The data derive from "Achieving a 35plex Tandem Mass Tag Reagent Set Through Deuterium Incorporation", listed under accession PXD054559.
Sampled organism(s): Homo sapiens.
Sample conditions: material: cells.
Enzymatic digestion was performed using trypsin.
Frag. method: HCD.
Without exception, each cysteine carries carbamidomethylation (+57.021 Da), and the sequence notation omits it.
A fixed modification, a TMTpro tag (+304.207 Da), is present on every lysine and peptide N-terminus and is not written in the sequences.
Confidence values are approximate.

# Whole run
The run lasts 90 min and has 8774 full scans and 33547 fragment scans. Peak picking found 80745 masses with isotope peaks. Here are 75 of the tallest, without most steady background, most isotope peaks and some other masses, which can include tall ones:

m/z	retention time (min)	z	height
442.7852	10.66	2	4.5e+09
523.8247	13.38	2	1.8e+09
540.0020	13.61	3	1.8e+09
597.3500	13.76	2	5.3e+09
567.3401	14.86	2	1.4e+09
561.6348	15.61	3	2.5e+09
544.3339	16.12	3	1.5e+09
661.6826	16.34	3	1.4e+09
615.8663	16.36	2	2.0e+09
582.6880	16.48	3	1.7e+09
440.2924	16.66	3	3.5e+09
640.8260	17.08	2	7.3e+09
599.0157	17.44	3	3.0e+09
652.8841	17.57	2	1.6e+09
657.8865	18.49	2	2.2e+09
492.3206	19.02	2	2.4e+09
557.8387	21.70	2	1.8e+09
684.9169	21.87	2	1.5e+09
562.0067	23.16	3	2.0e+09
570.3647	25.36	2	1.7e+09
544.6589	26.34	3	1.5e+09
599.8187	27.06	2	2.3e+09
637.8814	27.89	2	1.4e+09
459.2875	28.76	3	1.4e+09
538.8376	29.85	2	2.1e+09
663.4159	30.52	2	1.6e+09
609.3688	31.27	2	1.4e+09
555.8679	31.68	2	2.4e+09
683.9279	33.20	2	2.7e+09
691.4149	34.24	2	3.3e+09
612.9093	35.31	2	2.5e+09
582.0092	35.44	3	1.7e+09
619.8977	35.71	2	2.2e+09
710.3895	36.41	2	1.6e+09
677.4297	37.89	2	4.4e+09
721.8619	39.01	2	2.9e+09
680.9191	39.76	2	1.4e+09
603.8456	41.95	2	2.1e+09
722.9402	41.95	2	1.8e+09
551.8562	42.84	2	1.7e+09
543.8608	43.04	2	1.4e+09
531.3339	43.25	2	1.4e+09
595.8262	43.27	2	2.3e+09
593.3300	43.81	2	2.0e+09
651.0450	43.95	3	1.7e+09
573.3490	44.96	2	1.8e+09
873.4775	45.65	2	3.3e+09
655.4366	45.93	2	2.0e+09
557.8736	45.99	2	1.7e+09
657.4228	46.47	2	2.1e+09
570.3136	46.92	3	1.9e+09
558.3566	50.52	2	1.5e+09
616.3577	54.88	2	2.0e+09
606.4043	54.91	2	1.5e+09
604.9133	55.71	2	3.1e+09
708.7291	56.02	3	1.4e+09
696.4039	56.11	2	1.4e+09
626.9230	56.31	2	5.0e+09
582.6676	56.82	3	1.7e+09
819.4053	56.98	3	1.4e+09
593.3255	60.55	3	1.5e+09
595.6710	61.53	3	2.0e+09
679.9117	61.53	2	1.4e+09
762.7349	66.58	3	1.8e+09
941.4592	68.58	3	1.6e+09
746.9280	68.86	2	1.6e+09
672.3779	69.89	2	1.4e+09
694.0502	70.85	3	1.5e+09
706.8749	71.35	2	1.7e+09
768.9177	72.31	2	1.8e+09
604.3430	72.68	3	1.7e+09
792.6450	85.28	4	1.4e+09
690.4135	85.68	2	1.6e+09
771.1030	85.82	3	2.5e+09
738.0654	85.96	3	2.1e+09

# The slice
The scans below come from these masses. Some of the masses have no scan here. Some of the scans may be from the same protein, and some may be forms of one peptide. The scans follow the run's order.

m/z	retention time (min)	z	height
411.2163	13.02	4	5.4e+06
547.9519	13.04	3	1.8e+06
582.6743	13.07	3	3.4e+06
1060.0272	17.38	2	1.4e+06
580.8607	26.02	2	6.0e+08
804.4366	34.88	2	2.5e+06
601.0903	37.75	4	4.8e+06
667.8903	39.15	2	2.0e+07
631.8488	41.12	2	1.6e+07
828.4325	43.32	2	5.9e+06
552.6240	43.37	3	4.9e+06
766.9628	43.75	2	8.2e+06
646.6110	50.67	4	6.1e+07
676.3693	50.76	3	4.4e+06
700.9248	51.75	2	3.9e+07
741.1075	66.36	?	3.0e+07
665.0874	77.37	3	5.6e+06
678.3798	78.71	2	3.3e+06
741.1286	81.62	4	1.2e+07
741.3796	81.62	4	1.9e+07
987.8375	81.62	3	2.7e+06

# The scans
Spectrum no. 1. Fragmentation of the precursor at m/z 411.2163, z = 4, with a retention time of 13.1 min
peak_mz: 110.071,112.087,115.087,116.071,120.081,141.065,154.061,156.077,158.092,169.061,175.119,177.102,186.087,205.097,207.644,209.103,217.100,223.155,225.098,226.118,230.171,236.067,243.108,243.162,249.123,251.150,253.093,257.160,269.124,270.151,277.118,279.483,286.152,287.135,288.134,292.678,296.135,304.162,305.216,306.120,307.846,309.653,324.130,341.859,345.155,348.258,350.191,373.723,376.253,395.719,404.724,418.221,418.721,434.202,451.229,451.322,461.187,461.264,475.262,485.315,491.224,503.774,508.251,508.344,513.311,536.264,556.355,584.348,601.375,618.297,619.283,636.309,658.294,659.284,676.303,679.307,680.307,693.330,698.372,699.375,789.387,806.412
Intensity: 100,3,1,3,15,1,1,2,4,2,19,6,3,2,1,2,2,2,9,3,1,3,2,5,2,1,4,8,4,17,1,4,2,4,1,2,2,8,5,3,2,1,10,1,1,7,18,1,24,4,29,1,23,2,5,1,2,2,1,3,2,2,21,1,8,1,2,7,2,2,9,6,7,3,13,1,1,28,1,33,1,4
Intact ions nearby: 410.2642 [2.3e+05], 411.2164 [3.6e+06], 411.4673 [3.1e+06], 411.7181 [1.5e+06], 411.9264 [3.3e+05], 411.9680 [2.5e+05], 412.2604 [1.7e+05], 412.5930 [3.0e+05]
Likeliest peptide: AHADHIGQGFER
Probability: 99%
From: Lysine-specific demethylase RSBN1L (RSBN1L, Q6PCB5)
Labelled peaks: 110.071 (immonium H); 112.087 (immonium R-NH3); 120.081 (immonium F); 158.092 (y1-NH3); 175.119 (y1); 177.102 (int GF-CO); 186.087 (int GQ); 205.097 (int GF); 209.103 (int HA); 223.155 (int HI-CO); 225.098 (int DH-CO); 226.118 (y3++); 243.108 (int GQG); 249.123 (int FE-CO); 251.150 (int HI); 253.093 (int DH); 257.160 (b2++); 277.118 (int FE); 279.483 (b5+++); 286.152 (y2-H2O); 287.135 (y2-NH3); 292.678 (b3++); 304.162 (y2); 305.216 (whole tag); 309.653 (y5-H2O++); 324.130 (int HAD); 348.258 (a1); 350.191 (b4++); 376.253 (b1); 418.721 (b5++); 434.202 (y3-NH3); 451.229 (y3); 461.187 (int HADH); 475.262 (b6++); 485.315 (a2); 491.224 (y4-NH3); 503.774 (b7++); 508.251 (y4); 513.311 (b2); 556.355 (a3); 584.348 (b3); 618.297 (y5-H2O); 619.283 (y5-NH3); 636.309 (y5); 676.303 (y6-NH3); 693.330 (y6); 699.375 (b4); 789.387 (y7-NH3); 806.412 (y7)

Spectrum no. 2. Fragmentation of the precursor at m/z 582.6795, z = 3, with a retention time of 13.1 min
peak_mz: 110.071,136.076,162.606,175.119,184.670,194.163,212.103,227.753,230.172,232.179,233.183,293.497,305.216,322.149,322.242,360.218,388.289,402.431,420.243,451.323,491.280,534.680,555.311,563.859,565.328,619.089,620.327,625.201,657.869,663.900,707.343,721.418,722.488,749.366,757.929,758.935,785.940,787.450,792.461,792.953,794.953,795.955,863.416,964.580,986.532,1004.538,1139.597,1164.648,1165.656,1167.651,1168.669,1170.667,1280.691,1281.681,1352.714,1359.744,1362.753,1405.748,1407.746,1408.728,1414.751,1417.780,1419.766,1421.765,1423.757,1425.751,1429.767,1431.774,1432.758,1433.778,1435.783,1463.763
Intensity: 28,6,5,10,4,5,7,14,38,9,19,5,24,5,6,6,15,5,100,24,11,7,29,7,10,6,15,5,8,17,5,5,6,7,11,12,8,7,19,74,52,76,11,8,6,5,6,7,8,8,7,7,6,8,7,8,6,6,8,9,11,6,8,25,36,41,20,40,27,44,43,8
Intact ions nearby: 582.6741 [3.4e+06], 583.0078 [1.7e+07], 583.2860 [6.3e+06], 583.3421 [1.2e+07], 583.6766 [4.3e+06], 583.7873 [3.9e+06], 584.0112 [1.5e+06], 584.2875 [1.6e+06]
Likeliest peptide: DAEENKK
Probability: 98%
From: Caldesmon (CALD1, Q05682)
Labelled peaks: 305.216 (whole tag); 420.243 (b1); 451.323 (y1); 491.280 (b2); 563.859 (y4++); 620.327 (b3); 663.900 (y6++); 749.366 (b4); 863.416 (b5)

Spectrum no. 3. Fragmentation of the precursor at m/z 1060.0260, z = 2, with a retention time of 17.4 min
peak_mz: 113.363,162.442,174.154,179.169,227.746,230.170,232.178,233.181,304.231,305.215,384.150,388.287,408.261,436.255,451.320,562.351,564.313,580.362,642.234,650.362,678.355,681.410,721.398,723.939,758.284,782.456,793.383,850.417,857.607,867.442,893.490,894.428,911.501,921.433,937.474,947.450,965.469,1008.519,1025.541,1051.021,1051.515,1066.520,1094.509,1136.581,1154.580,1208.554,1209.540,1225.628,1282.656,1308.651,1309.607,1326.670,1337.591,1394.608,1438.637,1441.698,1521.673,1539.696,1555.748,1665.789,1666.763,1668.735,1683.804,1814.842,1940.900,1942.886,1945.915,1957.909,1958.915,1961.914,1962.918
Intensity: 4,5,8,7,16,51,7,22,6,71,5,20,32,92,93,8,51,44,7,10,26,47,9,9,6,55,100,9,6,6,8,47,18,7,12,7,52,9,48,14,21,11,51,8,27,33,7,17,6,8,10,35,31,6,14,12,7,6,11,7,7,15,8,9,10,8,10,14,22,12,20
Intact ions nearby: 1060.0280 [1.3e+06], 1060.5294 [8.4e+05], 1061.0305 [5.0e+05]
Likeliest peptide: MQNDTAENETTEK
Probability: 99%
From: Caldesmon (CALD1, Q05682)
Labelled peaks: 305.215 (whole tag); 408.261 (a1); 436.255 (b1); 451.320 (y1); 562.351 (y2-H2O); 564.313 (b2); 580.362 (y2); 650.362 (a3); 678.355 (b3); 681.410 (y3); 782.456 (y4); 793.383 (b4); 893.490 (y5-H2O); 894.428 (b5); 911.501 (y5); 937.474 (a6); 947.450 (b6-H2O); 965.469 (b6); 1008.519 (y6-NH3); 1025.541 (y6); 1051.021 (precursor-H2O++); 1051.515 (precursor-NH3++); 1066.520 (a7); 1094.509 (b7); 1136.581 (y7-H2O); 1154.580 (y7); 1208.554 (b8); 1225.628 (y8); 1308.651 (y9-H2O); 1309.607 (a9); 1326.670 (y9); 1337.591 (b9); 1438.637 (b10); 1441.698 (y10); 1521.673 (b11-H2O); 1539.696 (b11); 1555.748 (y11); 1665.789 (y12-H2O); 1666.763 (y12-NH3); 1668.735 (b12); 1683.804 (y12)

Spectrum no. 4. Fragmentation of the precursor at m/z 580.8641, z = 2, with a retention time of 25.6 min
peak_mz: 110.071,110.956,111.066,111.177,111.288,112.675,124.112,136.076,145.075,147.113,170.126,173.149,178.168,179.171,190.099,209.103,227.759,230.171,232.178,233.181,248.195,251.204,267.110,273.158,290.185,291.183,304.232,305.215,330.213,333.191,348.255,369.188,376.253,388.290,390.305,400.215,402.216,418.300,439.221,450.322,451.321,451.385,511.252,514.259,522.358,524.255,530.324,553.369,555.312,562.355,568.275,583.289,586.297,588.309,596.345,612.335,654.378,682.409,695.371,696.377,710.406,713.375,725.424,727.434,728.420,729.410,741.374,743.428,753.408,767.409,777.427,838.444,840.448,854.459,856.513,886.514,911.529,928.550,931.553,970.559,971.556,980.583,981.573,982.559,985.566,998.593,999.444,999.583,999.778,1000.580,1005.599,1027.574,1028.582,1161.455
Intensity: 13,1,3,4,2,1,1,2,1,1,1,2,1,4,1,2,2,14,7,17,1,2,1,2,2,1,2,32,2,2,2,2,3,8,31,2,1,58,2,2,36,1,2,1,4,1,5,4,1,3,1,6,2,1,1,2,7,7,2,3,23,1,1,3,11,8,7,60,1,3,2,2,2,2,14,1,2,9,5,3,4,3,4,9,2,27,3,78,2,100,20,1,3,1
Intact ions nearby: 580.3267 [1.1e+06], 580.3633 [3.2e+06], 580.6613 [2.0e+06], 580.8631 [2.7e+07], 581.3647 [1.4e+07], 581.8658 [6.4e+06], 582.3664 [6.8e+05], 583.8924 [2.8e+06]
Likeliest peptide: no reliable match

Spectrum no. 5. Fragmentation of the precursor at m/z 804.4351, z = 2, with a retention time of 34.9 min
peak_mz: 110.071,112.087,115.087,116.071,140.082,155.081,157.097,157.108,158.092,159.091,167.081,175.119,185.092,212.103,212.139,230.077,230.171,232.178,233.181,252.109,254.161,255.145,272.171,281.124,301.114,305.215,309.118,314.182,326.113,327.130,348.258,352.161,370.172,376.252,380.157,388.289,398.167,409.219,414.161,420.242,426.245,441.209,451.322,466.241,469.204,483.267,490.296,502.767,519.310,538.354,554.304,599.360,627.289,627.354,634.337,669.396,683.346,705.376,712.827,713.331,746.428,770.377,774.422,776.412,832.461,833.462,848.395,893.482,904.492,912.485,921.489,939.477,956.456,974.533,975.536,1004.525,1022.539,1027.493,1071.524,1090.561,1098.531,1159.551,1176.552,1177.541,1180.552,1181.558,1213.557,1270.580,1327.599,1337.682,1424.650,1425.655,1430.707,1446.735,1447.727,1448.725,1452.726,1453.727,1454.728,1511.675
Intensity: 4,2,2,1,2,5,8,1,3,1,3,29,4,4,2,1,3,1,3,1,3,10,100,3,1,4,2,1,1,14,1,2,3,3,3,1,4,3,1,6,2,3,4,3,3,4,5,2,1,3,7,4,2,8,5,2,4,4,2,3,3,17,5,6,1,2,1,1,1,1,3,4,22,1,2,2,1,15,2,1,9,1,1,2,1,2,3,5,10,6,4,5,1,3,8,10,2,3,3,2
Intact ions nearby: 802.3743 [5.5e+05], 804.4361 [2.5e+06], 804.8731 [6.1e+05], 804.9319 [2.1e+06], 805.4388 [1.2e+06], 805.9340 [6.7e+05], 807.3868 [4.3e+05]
Likeliest peptide: DVDAAYMSK
Probability: 90%
From: Keratin, type II cytoskeletal 7 (KRT7, P08729) (or a close relative)
Labelled peaks: 305.215 (whole tag); 420.242 (b1); 451.322 (y1); 519.310 (b2); 538.354 (y2); 634.337 (b3); 669.396 (y3); 705.376 (b4); 776.412 (b5); 832.461 (y4); 939.477 (b6); 974.533 (y6)

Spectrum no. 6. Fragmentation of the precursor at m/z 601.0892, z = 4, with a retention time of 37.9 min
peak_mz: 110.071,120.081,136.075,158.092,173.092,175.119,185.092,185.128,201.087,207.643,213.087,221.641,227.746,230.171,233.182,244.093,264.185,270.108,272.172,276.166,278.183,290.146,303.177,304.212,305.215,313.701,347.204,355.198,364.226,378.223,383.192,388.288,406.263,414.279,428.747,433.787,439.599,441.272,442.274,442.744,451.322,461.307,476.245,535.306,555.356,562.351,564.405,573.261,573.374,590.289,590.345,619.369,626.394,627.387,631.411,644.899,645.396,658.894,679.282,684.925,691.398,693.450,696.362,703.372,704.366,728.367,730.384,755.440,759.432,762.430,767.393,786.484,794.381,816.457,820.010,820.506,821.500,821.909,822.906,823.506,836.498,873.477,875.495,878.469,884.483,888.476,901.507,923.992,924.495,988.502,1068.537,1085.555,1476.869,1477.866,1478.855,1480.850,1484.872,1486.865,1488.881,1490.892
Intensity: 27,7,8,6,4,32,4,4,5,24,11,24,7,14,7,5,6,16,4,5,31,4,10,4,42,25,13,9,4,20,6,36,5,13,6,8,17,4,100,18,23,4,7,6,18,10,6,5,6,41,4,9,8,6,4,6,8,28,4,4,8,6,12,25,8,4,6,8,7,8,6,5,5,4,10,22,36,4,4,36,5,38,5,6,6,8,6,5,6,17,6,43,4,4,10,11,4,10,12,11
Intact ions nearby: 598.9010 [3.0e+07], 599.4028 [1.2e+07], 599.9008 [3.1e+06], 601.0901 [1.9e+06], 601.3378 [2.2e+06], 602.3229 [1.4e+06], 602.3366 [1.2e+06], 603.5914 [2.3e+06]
Likeliest peptide: HLAEEKPDGLINEATR
Probability: 99%
From: Zinc-regulated GTPase metalloprotein activator 1B (ZNG1B, Q8IUF1)
Labelled peaks: 110.071 (immonium H); 158.092 (y1-NH3); 173.092 (int AT); 175.119 (y1); 185.092 (int PD-CO); 185.128 (int LA); 201.087 (int AE); 213.087 (int PD); 221.641 (b1++); 244.093 (int NE); 270.108 (int PDG); 276.166 (y2); 278.183 (b2++); 305.215 (whole tag); 313.701 (b3++); 347.204 (y3); 378.223 (b4++); 383.192 (int PDGL); 414.279 (a1); 439.599 (b6+++); 442.274 (b1); 442.744 (b5++); 476.245 (y4); 555.356 (b2); 562.351 (int EK); 573.261 (y5-NH3); 590.289 (y5); 626.394 (b3); 658.894 (b6++); 691.398 (int EEK); 703.372 (y6); 755.440 (b4); 759.432 (y11++); 762.430 (int AEEK); 816.457 (y7); 873.477 (y8); 884.483 (b5); 888.476 (y13++); 923.992 (y14++); 924.495 (y14++ M+1); 988.502 (y9); 1068.537 (y10-NH3); 1085.555 (y10)

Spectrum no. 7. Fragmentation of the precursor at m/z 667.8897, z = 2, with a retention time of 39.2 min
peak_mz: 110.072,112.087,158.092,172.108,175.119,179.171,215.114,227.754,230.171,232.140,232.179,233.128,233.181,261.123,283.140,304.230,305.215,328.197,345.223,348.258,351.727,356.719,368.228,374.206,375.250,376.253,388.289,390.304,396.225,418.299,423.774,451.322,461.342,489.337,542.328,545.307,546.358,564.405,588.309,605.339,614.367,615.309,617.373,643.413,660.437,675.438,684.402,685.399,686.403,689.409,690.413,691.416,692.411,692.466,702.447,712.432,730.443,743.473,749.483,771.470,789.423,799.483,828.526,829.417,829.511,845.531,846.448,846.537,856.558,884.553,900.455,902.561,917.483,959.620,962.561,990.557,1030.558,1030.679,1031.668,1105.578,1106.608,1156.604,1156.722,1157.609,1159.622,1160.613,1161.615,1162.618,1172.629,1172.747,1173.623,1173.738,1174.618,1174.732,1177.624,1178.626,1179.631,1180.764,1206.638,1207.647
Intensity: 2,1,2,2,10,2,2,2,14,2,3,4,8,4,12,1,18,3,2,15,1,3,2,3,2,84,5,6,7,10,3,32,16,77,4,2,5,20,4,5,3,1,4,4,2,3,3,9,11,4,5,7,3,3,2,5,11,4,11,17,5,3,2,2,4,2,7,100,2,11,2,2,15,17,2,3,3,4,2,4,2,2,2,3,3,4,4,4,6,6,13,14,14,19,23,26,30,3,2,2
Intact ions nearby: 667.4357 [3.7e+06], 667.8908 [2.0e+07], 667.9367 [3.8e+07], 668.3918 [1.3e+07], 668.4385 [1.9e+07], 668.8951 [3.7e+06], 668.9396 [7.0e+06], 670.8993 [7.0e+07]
Likeliest peptide: LAGPSPYLGR
Probability: 99%
From: Endonuclease/exonuclease/phosphatase family domain-containing protein 1 (EEPD1, Q7L9B9)
Labelled peaks: 112.087 (immonium R-NH3); 158.092 (y1-NH3); 175.119 (y1); 215.114 (y2-NH3); 232.140 (y2); 305.215 (whole tag); 328.197 (y3-NH3); 345.223 (y3); 374.206 (int PYL); 390.304 (a1); 418.299 (b1); 461.342 (a2); 489.337 (b2); 546.358 (b3); 588.309 (y5-NH3); 605.339 (y5); 615.309 (int PSPYLG); 643.413 (b4); 702.447 (a5); 712.432 (b5-H2O); 730.443 (b5); 789.423 (y7); 829.417 (y8-NH3); 846.448 (y8); 900.455 (y9-NH3); 917.483 (y9); 962.561 (a7); 990.557 (b7)

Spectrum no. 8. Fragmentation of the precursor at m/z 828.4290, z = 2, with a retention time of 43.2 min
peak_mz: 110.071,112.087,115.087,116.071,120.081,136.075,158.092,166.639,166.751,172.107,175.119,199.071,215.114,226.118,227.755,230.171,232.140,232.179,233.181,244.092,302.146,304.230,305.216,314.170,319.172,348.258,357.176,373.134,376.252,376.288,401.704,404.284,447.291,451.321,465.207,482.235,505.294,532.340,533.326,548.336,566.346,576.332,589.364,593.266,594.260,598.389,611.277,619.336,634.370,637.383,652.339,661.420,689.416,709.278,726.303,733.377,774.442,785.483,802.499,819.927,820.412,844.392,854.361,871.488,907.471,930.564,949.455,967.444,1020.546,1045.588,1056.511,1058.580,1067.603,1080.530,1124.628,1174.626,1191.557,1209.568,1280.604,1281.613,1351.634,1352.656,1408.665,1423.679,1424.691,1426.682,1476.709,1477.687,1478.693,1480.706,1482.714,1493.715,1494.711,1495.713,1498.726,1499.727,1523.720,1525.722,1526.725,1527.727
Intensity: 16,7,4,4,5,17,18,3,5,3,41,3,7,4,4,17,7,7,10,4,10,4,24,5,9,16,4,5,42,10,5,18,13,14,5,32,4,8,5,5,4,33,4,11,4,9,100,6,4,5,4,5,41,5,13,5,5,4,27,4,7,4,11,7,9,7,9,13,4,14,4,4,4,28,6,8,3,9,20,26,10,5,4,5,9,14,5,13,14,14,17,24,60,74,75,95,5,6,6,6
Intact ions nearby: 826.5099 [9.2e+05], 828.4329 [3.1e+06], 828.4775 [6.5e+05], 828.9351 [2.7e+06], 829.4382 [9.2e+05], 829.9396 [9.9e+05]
Likeliest peptide: AAELLQDEYSGR
Probability: 99%
From: Protein misato homolog 1 (MSTO1, Q9BUK6)
Labelled peaks: 112.087 (immonium R-NH3); 136.075 (immonium Y); 158.092 (y1-NH3); 175.119 (y1); 215.114 (y2-NH3); 232.140 (y2); 244.092 (int QD); 302.146 (y3-NH3); 305.216 (whole tag); 314.170 (int AEL); 319.172 (y3); 348.258 (a1); 357.176 (int LQD); 373.134 (int QDE); 376.252 (b1); 447.291 (b2); 465.207 (y4-NH3); 482.235 (y4); 548.336 (a3); 576.332 (b3); 593.266 (y5-H2O); 594.260 (y5-NH3); 611.277 (y5); 661.420 (a4); 689.416 (b4); 709.278 (y6-NH3); 726.303 (y6); 802.499 (b5); 819.927 (precursor-NH3++); 854.361 (y7); 930.564 (b6); 967.444 (y8); 1045.588 (b7); 1080.530 (y9); 1174.626 (b8); 1191.557 (y10-H2O); 1209.568 (y10); 1280.604 (y11); 1281.613 (y11 M+1)

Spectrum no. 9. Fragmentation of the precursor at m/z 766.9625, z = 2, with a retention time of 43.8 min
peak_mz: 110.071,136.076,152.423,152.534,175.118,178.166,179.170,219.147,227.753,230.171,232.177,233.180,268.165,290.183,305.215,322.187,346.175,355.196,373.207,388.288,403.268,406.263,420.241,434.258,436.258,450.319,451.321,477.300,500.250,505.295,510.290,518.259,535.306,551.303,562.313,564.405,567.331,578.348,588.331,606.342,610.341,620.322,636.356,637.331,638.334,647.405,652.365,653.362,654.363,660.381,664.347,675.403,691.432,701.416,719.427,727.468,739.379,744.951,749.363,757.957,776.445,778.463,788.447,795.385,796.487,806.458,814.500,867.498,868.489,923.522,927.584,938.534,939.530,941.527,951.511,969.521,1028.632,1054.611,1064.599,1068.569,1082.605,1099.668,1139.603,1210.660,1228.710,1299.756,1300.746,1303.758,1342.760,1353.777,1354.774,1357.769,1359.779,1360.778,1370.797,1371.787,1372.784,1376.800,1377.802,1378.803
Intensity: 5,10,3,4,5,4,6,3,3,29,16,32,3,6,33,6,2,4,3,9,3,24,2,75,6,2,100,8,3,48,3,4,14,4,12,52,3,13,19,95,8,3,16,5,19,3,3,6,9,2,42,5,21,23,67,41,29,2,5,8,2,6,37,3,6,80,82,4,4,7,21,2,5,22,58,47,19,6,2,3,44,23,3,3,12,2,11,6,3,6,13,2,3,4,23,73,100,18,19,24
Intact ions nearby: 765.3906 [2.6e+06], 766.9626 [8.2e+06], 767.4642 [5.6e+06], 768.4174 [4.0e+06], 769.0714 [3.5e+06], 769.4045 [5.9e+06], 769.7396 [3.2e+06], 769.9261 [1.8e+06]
Likeliest peptide: EATISYIK
Probability: 99%
From: Phosphatidylinositol 4,5-bisphosphate 3-kinase catalytic subunit beta isoform (PIK3CB, P42338)
Labelled peaks: 136.076 (immonium Y); 305.215 (whole tag); 373.207 (int ATIS); 406.263 (a1); 434.258 (b1); 451.321 (y1); 477.300 (a2); 505.295 (b2); 564.405 (y2); 578.348 (a3); 588.331 (b3-H2O); 606.342 (b3); 691.432 (a4); 701.416 (b4-H2O); 719.427 (b4); 727.468 (y3); 757.957 (precursor-H2O++); 778.463 (a5); 788.447 (b5-H2O); 796.487 (y4-H2O); 806.458 (b5); 814.500 (y4); 927.584 (y5); 941.527 (a6); 951.511 (b6-H2O); 969.521 (b6); 1028.632 (y6); 1054.611 (a7); 1064.599 (b7-H2O); 1082.605 (b7); 1099.668 (y7)

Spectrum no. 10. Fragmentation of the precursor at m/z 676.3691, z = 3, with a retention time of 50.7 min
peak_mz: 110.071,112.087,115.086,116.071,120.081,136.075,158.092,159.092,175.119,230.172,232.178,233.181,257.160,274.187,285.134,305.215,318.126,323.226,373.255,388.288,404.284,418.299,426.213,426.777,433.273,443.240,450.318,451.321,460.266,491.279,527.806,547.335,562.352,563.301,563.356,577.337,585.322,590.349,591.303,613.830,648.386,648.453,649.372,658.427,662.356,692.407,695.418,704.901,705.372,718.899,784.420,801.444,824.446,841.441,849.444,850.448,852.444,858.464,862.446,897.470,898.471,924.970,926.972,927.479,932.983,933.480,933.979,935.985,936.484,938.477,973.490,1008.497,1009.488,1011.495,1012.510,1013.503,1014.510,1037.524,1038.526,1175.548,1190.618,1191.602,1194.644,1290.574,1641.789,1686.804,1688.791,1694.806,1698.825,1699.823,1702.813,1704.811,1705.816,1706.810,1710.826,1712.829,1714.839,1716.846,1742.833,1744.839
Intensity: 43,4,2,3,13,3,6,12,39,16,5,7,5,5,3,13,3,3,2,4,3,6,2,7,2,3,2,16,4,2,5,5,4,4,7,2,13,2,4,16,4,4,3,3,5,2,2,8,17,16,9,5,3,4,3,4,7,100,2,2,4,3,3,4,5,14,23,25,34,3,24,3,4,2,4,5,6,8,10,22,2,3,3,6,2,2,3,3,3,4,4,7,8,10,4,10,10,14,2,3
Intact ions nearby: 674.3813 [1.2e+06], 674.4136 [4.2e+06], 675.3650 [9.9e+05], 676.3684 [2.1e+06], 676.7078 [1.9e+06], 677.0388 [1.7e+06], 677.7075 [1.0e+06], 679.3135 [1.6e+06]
Likeliest peptide: KDSDDGPIMWVR
Probability: 99%
From: Lysine-specific demethylase RSBN1L (RSBN1L, Q6PCB5)
Labelled peaks: 112.087 (immonium R-NH3); 158.092 (y1-NH3); 159.092 (immonium W); 175.119 (y1); 257.160 (y2-NH3); 274.187 (y2); 305.215 (whole tag); 426.777 (b2++); 443.240 (y3-NH3); 460.266 (y3); 527.806 (b4++); 585.322 (b5++); 591.303 (y4); 613.830 (b6++); 662.356 (b7++); 718.899 (b8++); 784.420 (b9++); 801.444 (y6); 841.441 (y7-NH3); 858.464 (y7); 973.490 (y8); 1175.548 (y10); 1290.574 (y11)

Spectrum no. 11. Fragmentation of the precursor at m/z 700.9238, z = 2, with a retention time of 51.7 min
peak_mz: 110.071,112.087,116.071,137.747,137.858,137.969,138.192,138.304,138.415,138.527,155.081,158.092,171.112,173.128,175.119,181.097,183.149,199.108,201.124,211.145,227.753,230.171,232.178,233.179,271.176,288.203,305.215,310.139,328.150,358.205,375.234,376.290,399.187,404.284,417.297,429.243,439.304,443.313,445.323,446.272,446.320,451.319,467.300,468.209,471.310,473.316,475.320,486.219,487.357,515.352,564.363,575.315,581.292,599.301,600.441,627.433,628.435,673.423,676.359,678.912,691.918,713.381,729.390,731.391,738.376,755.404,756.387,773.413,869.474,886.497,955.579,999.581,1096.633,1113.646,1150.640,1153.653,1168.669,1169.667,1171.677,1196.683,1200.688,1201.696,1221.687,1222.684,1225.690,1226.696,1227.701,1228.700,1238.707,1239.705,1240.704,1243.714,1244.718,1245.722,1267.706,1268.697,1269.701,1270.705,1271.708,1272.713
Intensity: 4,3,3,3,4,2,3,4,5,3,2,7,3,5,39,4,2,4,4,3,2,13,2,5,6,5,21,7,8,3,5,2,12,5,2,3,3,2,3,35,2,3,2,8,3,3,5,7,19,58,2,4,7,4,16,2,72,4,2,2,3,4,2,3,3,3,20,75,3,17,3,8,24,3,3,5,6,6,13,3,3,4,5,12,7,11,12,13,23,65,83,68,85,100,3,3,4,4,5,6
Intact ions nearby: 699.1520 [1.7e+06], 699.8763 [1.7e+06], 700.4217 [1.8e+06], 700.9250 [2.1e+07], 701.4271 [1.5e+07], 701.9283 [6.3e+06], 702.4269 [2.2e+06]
Likeliest peptide: PLIPTEASIR
Probability: 99%
From: Protein misato homolog 1 (MSTO1, Q9BUK6)
Labelled peaks: 112.087 (immonium R-NH3); 158.092 (y1-NH3); 175.119 (y1); 271.176 (y2-NH3); 288.203 (y2); 305.215 (whole tag); 310.139 (int PTE-H2O); 328.150 (int PTE); 358.205 (y3-NH3); 375.234 (y3); 399.187 (int PTEA); 429.243 (y4-NH3); 446.272 (y4); 486.219 (int PTEAS); 487.357 (a2); 515.352 (b2); 575.315 (y5); 599.301 (int PTEASI); 600.441 (a3); 628.435 (b3); 676.359 (y6); 691.918 (precursor-H2O++); 755.404 (y7-H2O); 756.387 (y7-NH3); 773.413 (y7); 869.474 (y8-NH3); 886.497 (y8); 955.579 (b6); 999.581 (y9); 1113.646 (b8)

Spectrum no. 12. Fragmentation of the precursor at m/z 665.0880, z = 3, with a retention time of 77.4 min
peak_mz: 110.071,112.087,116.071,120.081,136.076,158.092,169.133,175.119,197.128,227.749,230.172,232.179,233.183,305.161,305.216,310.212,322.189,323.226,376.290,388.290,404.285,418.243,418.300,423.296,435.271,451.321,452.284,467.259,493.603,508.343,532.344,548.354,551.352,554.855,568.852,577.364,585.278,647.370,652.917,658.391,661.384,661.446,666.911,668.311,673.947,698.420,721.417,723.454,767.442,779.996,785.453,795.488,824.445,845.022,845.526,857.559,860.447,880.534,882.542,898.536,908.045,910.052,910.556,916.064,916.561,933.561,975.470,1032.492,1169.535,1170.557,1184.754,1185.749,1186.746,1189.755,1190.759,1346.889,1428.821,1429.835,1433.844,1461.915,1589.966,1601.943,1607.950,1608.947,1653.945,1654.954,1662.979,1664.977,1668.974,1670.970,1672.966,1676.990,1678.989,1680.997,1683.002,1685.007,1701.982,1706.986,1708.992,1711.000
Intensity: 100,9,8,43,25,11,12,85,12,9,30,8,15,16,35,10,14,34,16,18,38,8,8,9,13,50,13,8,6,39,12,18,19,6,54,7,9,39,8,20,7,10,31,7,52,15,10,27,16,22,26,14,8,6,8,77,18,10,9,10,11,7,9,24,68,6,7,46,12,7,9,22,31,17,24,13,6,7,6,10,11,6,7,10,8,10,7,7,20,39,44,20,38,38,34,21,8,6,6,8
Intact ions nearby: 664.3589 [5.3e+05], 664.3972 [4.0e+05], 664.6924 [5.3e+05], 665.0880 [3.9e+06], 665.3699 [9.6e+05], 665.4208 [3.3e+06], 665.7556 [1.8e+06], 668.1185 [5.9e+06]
Likeliest peptide: VQDGKPVILLFR
Probability: 99%
From: Aladin (AAAS, Q9NRG9)
Labelled peaks: 112.087 (immonium R-NH3); 120.081 (immonium F); 158.092 (y1-NH3); 175.119 (y1); 305.161 (y2-NH3); 305.216 (whole tag); 310.212 (int PVI); 322.189 (y2); 376.290 (a1); 404.285 (b1); 418.243 (y3-NH3); 423.296 (int PVIL); 435.271 (y3); 532.344 (b2); 548.354 (y4); 568.852 (b5++); 647.370 (b3); 658.391 (b7-NH3++); 661.446 (y5); 666.911 (b7++); 673.947 (y9++); 723.454 (b8++); 779.996 (b9++); 795.488 (y11++); 857.559 (y7); 1346.889 (y9); 1461.915 (y10); 1589.966 (y11)

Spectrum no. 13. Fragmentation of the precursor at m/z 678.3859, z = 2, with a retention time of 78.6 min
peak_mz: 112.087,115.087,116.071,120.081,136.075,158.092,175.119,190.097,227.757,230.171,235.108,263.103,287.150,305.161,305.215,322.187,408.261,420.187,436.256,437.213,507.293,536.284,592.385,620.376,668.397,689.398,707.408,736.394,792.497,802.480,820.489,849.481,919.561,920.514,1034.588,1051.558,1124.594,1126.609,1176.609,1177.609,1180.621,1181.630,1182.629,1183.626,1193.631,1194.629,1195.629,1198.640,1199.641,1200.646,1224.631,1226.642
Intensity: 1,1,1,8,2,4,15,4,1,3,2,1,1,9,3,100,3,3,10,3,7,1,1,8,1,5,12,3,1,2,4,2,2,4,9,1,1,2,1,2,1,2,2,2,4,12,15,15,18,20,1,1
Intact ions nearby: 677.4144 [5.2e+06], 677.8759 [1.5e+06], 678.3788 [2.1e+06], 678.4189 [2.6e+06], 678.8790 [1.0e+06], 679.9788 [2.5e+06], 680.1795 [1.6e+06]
Likeliest peptide: MALSIVDFR
Probability: 99%
From: Endonuclease/exonuclease/phosphatase family domain-containing protein 1 (EEPD1, Q7L9B9)
Labelled peaks: 112.087 (immonium R-NH3); 120.081 (immonium F); 158.092 (y1-NH3); 175.119 (y1); 235.108 (int DF-CO); 263.103 (int DF); 305.161 (y2-NH3); 305.215 (whole tag); 322.187 (y2); 408.261 (a1); 420.187 (y3-NH3); 436.256 (b1); 437.213 (y3); 507.293 (b2); 536.284 (y4); 592.385 (a3); 620.376 (b3); 689.398 (b4-H2O); 707.408 (b4); 736.394 (y6); 792.497 (a5); 802.480 (b5-H2O); 820.489 (b5); 849.481 (y7); 919.561 (b6); 920.514 (y8); 1034.588 (b7)

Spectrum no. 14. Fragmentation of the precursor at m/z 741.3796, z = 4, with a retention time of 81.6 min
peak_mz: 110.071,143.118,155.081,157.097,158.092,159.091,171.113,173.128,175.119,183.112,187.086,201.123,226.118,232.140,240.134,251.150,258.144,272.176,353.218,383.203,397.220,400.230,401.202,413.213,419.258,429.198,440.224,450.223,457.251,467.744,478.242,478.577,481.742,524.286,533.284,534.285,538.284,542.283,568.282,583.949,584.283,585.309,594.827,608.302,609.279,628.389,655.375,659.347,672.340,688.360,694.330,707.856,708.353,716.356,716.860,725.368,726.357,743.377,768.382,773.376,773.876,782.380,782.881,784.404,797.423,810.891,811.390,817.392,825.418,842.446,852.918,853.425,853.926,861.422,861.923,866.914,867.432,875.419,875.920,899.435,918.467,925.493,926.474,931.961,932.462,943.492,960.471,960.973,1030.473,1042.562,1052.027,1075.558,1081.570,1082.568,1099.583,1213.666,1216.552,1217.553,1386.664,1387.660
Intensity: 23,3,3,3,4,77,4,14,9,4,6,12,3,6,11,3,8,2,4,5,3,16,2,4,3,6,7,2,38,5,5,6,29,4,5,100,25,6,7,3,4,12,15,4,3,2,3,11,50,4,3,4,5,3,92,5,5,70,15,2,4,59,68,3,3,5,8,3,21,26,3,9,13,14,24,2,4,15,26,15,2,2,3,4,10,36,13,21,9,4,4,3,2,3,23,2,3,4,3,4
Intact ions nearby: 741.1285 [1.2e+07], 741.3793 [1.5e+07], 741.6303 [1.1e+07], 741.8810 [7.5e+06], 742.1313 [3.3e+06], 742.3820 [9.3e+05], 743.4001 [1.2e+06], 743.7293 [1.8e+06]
Likeliest peptide: NDPGHHIIEDMWLGVTVASQGPAGR as its M+1 isotope
Probability: 99%
From: Integrin alpha-3 (ITGA3, P26006)
Labelled peaks: 110.071 (immonium H); 143.118 (int LG-CO); 155.081 (int PG); 157.097 (int GV); 158.092 (y1-NH3); 159.091 (immonium W); 171.113 (int LG); 173.128 (int VT-CO); 175.119 (y1); 183.112 (int VT-H2O); 201.123 (int VT); 226.118 (int GPA); 232.140 (y2); 240.134 (int GVT-H2O); 251.150 (int HI); 258.144 (int GVT); 383.203 (y4-NH3); 400.230 (y4); 413.213 (b5++); 419.258 (b1); 429.198 (int PGHH); 440.224 (y5-NH3); 457.251 (y5); 478.242 (b10+++); 478.577 (b10+++ M+1); 481.742 (b6++); 534.285 (b2); 538.284 (b7++); 542.283 (int PGHHI); 568.282 (y6-NH3); 583.949 (b12+++); 584.283 (b12+++ M+1); 585.309 (y6); 594.827 (b8++); 659.347 (b9++); 672.340 (y7); 688.360 (b4); 707.856 (b10-H2O++); 708.353 (b10-H2O++ M+1); 716.860 (b10++); 725.368 (y8-H2O); 726.357 (y8-NH3); 743.377 (y8); 773.376 (b11-H2O++); 773.876 (b11-H2O++ M+1); 782.380 (b11++); 782.881 (b11++ M+1); 797.423 (a5); 825.418 (b5); 842.446 (y9); 875.419 (b12++); 875.920 (b12++ M+1); 926.474 (y10-NH3); 931.961 (b13++); 932.462 (b13++ M+1); 943.492 (y10); 960.471 (b14++); 960.973 (b14++ M+1); 1042.562 (y11); 1075.558 (b7); 1081.570 (y12-H2O); 1082.568 (y12-H2O M+1); 1099.583 (y12)

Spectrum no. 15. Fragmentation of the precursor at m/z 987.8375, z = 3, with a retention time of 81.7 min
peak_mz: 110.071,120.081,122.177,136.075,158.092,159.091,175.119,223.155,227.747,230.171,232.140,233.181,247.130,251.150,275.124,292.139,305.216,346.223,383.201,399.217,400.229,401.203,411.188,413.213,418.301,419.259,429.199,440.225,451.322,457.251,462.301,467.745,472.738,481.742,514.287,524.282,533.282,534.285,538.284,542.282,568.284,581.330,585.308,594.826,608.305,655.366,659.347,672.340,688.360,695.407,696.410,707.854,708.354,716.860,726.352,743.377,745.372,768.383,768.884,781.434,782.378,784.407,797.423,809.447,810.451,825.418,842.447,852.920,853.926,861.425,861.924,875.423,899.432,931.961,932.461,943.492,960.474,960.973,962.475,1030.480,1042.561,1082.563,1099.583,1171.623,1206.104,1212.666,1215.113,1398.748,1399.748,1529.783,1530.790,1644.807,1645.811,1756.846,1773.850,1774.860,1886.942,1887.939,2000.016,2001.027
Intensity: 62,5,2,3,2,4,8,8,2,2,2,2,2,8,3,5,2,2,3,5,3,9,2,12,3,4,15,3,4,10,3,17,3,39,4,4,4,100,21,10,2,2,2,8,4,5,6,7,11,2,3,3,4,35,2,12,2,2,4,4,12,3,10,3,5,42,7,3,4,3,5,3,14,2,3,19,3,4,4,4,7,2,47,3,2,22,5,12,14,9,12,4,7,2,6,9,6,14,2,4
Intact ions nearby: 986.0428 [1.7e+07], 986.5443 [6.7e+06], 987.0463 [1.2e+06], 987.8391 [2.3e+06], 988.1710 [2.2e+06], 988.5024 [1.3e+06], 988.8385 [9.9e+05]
Likeliest peptide: NDPGHHIIEDMWLGVTVASQGPAGR
Probability: 99%
From: Integrin alpha-3 (ITGA3, P26006)
Labelled peaks: 110.071 (immonium H); 158.092 (y1-NH3); 159.091 (immonium W); 175.119 (y1); 223.155 (int HI-CO); 232.140 (y2); 247.130 (int HH-CO); 251.150 (int HI); 275.124 (int HH); 292.139 (int PGH); 305.216 (whole tag); 383.201 (y4-NH3); 400.229 (y4); 413.213 (b5++); 419.259 (b1); 429.199 (int PGHH); 440.225 (y5-NH3); 457.251 (y5); 472.738 (b6-H2O++); 481.742 (b6++); 534.285 (b2); 538.284 (b7++); 542.282 (int PGHHI); 568.284 (y6-NH3); 585.308 (y6); 594.826 (b8++); 655.366 (int PGHHII); 659.347 (b9++); 672.340 (y7); 688.360 (b4); 707.854 (b10-H2O++); 708.354 (b10-NH3++); 716.860 (b10++); 726.352 (y8-NH3); 743.377 (y8); 782.378 (b11++); 797.423 (a5); 825.418 (b5); 842.447 (y9); 875.423 (b12++); 931.961 (b13++); 932.461 (b13++ M+1); 943.492 (y10); 960.474 (b14++); 960.973 (b14++ M+1); 962.475 (b6); 1042.561 (y11); 1082.563 (y12-NH3); 1099.583 (y12); 1171.623 (b8-NH3); 1206.104 (y23-NH3++); 1212.666 (y13); 1398.748 (y14); 1399.748 (y14 M+1); 1529.783 (y15); 1530.790 (y15 M+1); 1644.807 (y16); 1645.811 (y16 M+1); 1756.846 (y17-NH3); 1773.850 (y17); 1774.860 (y17 M+1); 1886.942 (y18); 2000.016 (y19); 2001.027 (y19 M+1)

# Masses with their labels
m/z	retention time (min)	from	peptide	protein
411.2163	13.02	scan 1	AHADHIGQGFER	RSBN1L
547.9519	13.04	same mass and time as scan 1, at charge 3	AHADHIGQGFER	RSBN1L
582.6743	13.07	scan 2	DAEENKK	CALD1
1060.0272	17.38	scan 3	MQNDTAENETTEK	CALD1
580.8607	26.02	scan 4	not assigned	-
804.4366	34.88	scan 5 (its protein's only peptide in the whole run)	DVDAAYMSK	KRT7 (or a close relative) (rests on one peptide)
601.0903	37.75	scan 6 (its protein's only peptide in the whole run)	HLAEEKPDGLINEATR	ZNG1B (rests on one peptide)
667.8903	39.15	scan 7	LAGPSPYLGR	EEPD1
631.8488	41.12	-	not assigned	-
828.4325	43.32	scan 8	AAELLQDEYSGR	MSTO1
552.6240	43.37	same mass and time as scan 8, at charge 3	AAELLQDEYSGR	MSTO1
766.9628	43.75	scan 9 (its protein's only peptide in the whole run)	EATISYIK	PIK3CB (rests on one peptide)
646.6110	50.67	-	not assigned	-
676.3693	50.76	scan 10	KDSDDGPIMWVR	RSBN1L
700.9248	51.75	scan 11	PLIPTEASIR	MSTO1
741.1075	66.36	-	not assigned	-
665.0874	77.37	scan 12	VQDGKPVILLFR	AAAS
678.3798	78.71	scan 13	MALSIVDFR	EEPD1
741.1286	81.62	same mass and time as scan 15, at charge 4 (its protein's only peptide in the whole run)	NDPGHHIIEDMWLGVTVASQGPAGR	ITGA3 (rests on one peptide)
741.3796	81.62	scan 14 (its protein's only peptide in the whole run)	NDPGHHIIEDMWLGVTVASQGPAGR as its M+1 isotope	ITGA3 (rests on one peptide)
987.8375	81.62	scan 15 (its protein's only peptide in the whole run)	NDPGHHIIEDMWLGVTVASQGPAGR	ITGA3 (rests on one peptide)

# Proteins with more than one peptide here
- Scans 1 and 10: 2 peptides of Lysine-specific demethylase RSBN1L (RSBN1L, Q6PCB5). These scans cover residues 511-522 and 570-581 of its 846 residues.
- Scans 2 and 3: 2 peptides of Caldesmon (CALD1, Q05682). These scans cover residues 137-149 and 179-185 of its 793 residues.
- Scans 7 and 13: 2 peptides of Endonuclease/exonuclease/phosphatase family domain-containing protein 1 (EEPD1, Q7L9B9). These scans cover residues 157-165 and 381-390 of its 569 residues.
- Scans 8 and 11: 2 peptides of Protein misato homolog 1 (MSTO1, Q9BUK6). These scans cover residues 153-162 and 245-256 of its 570 residues.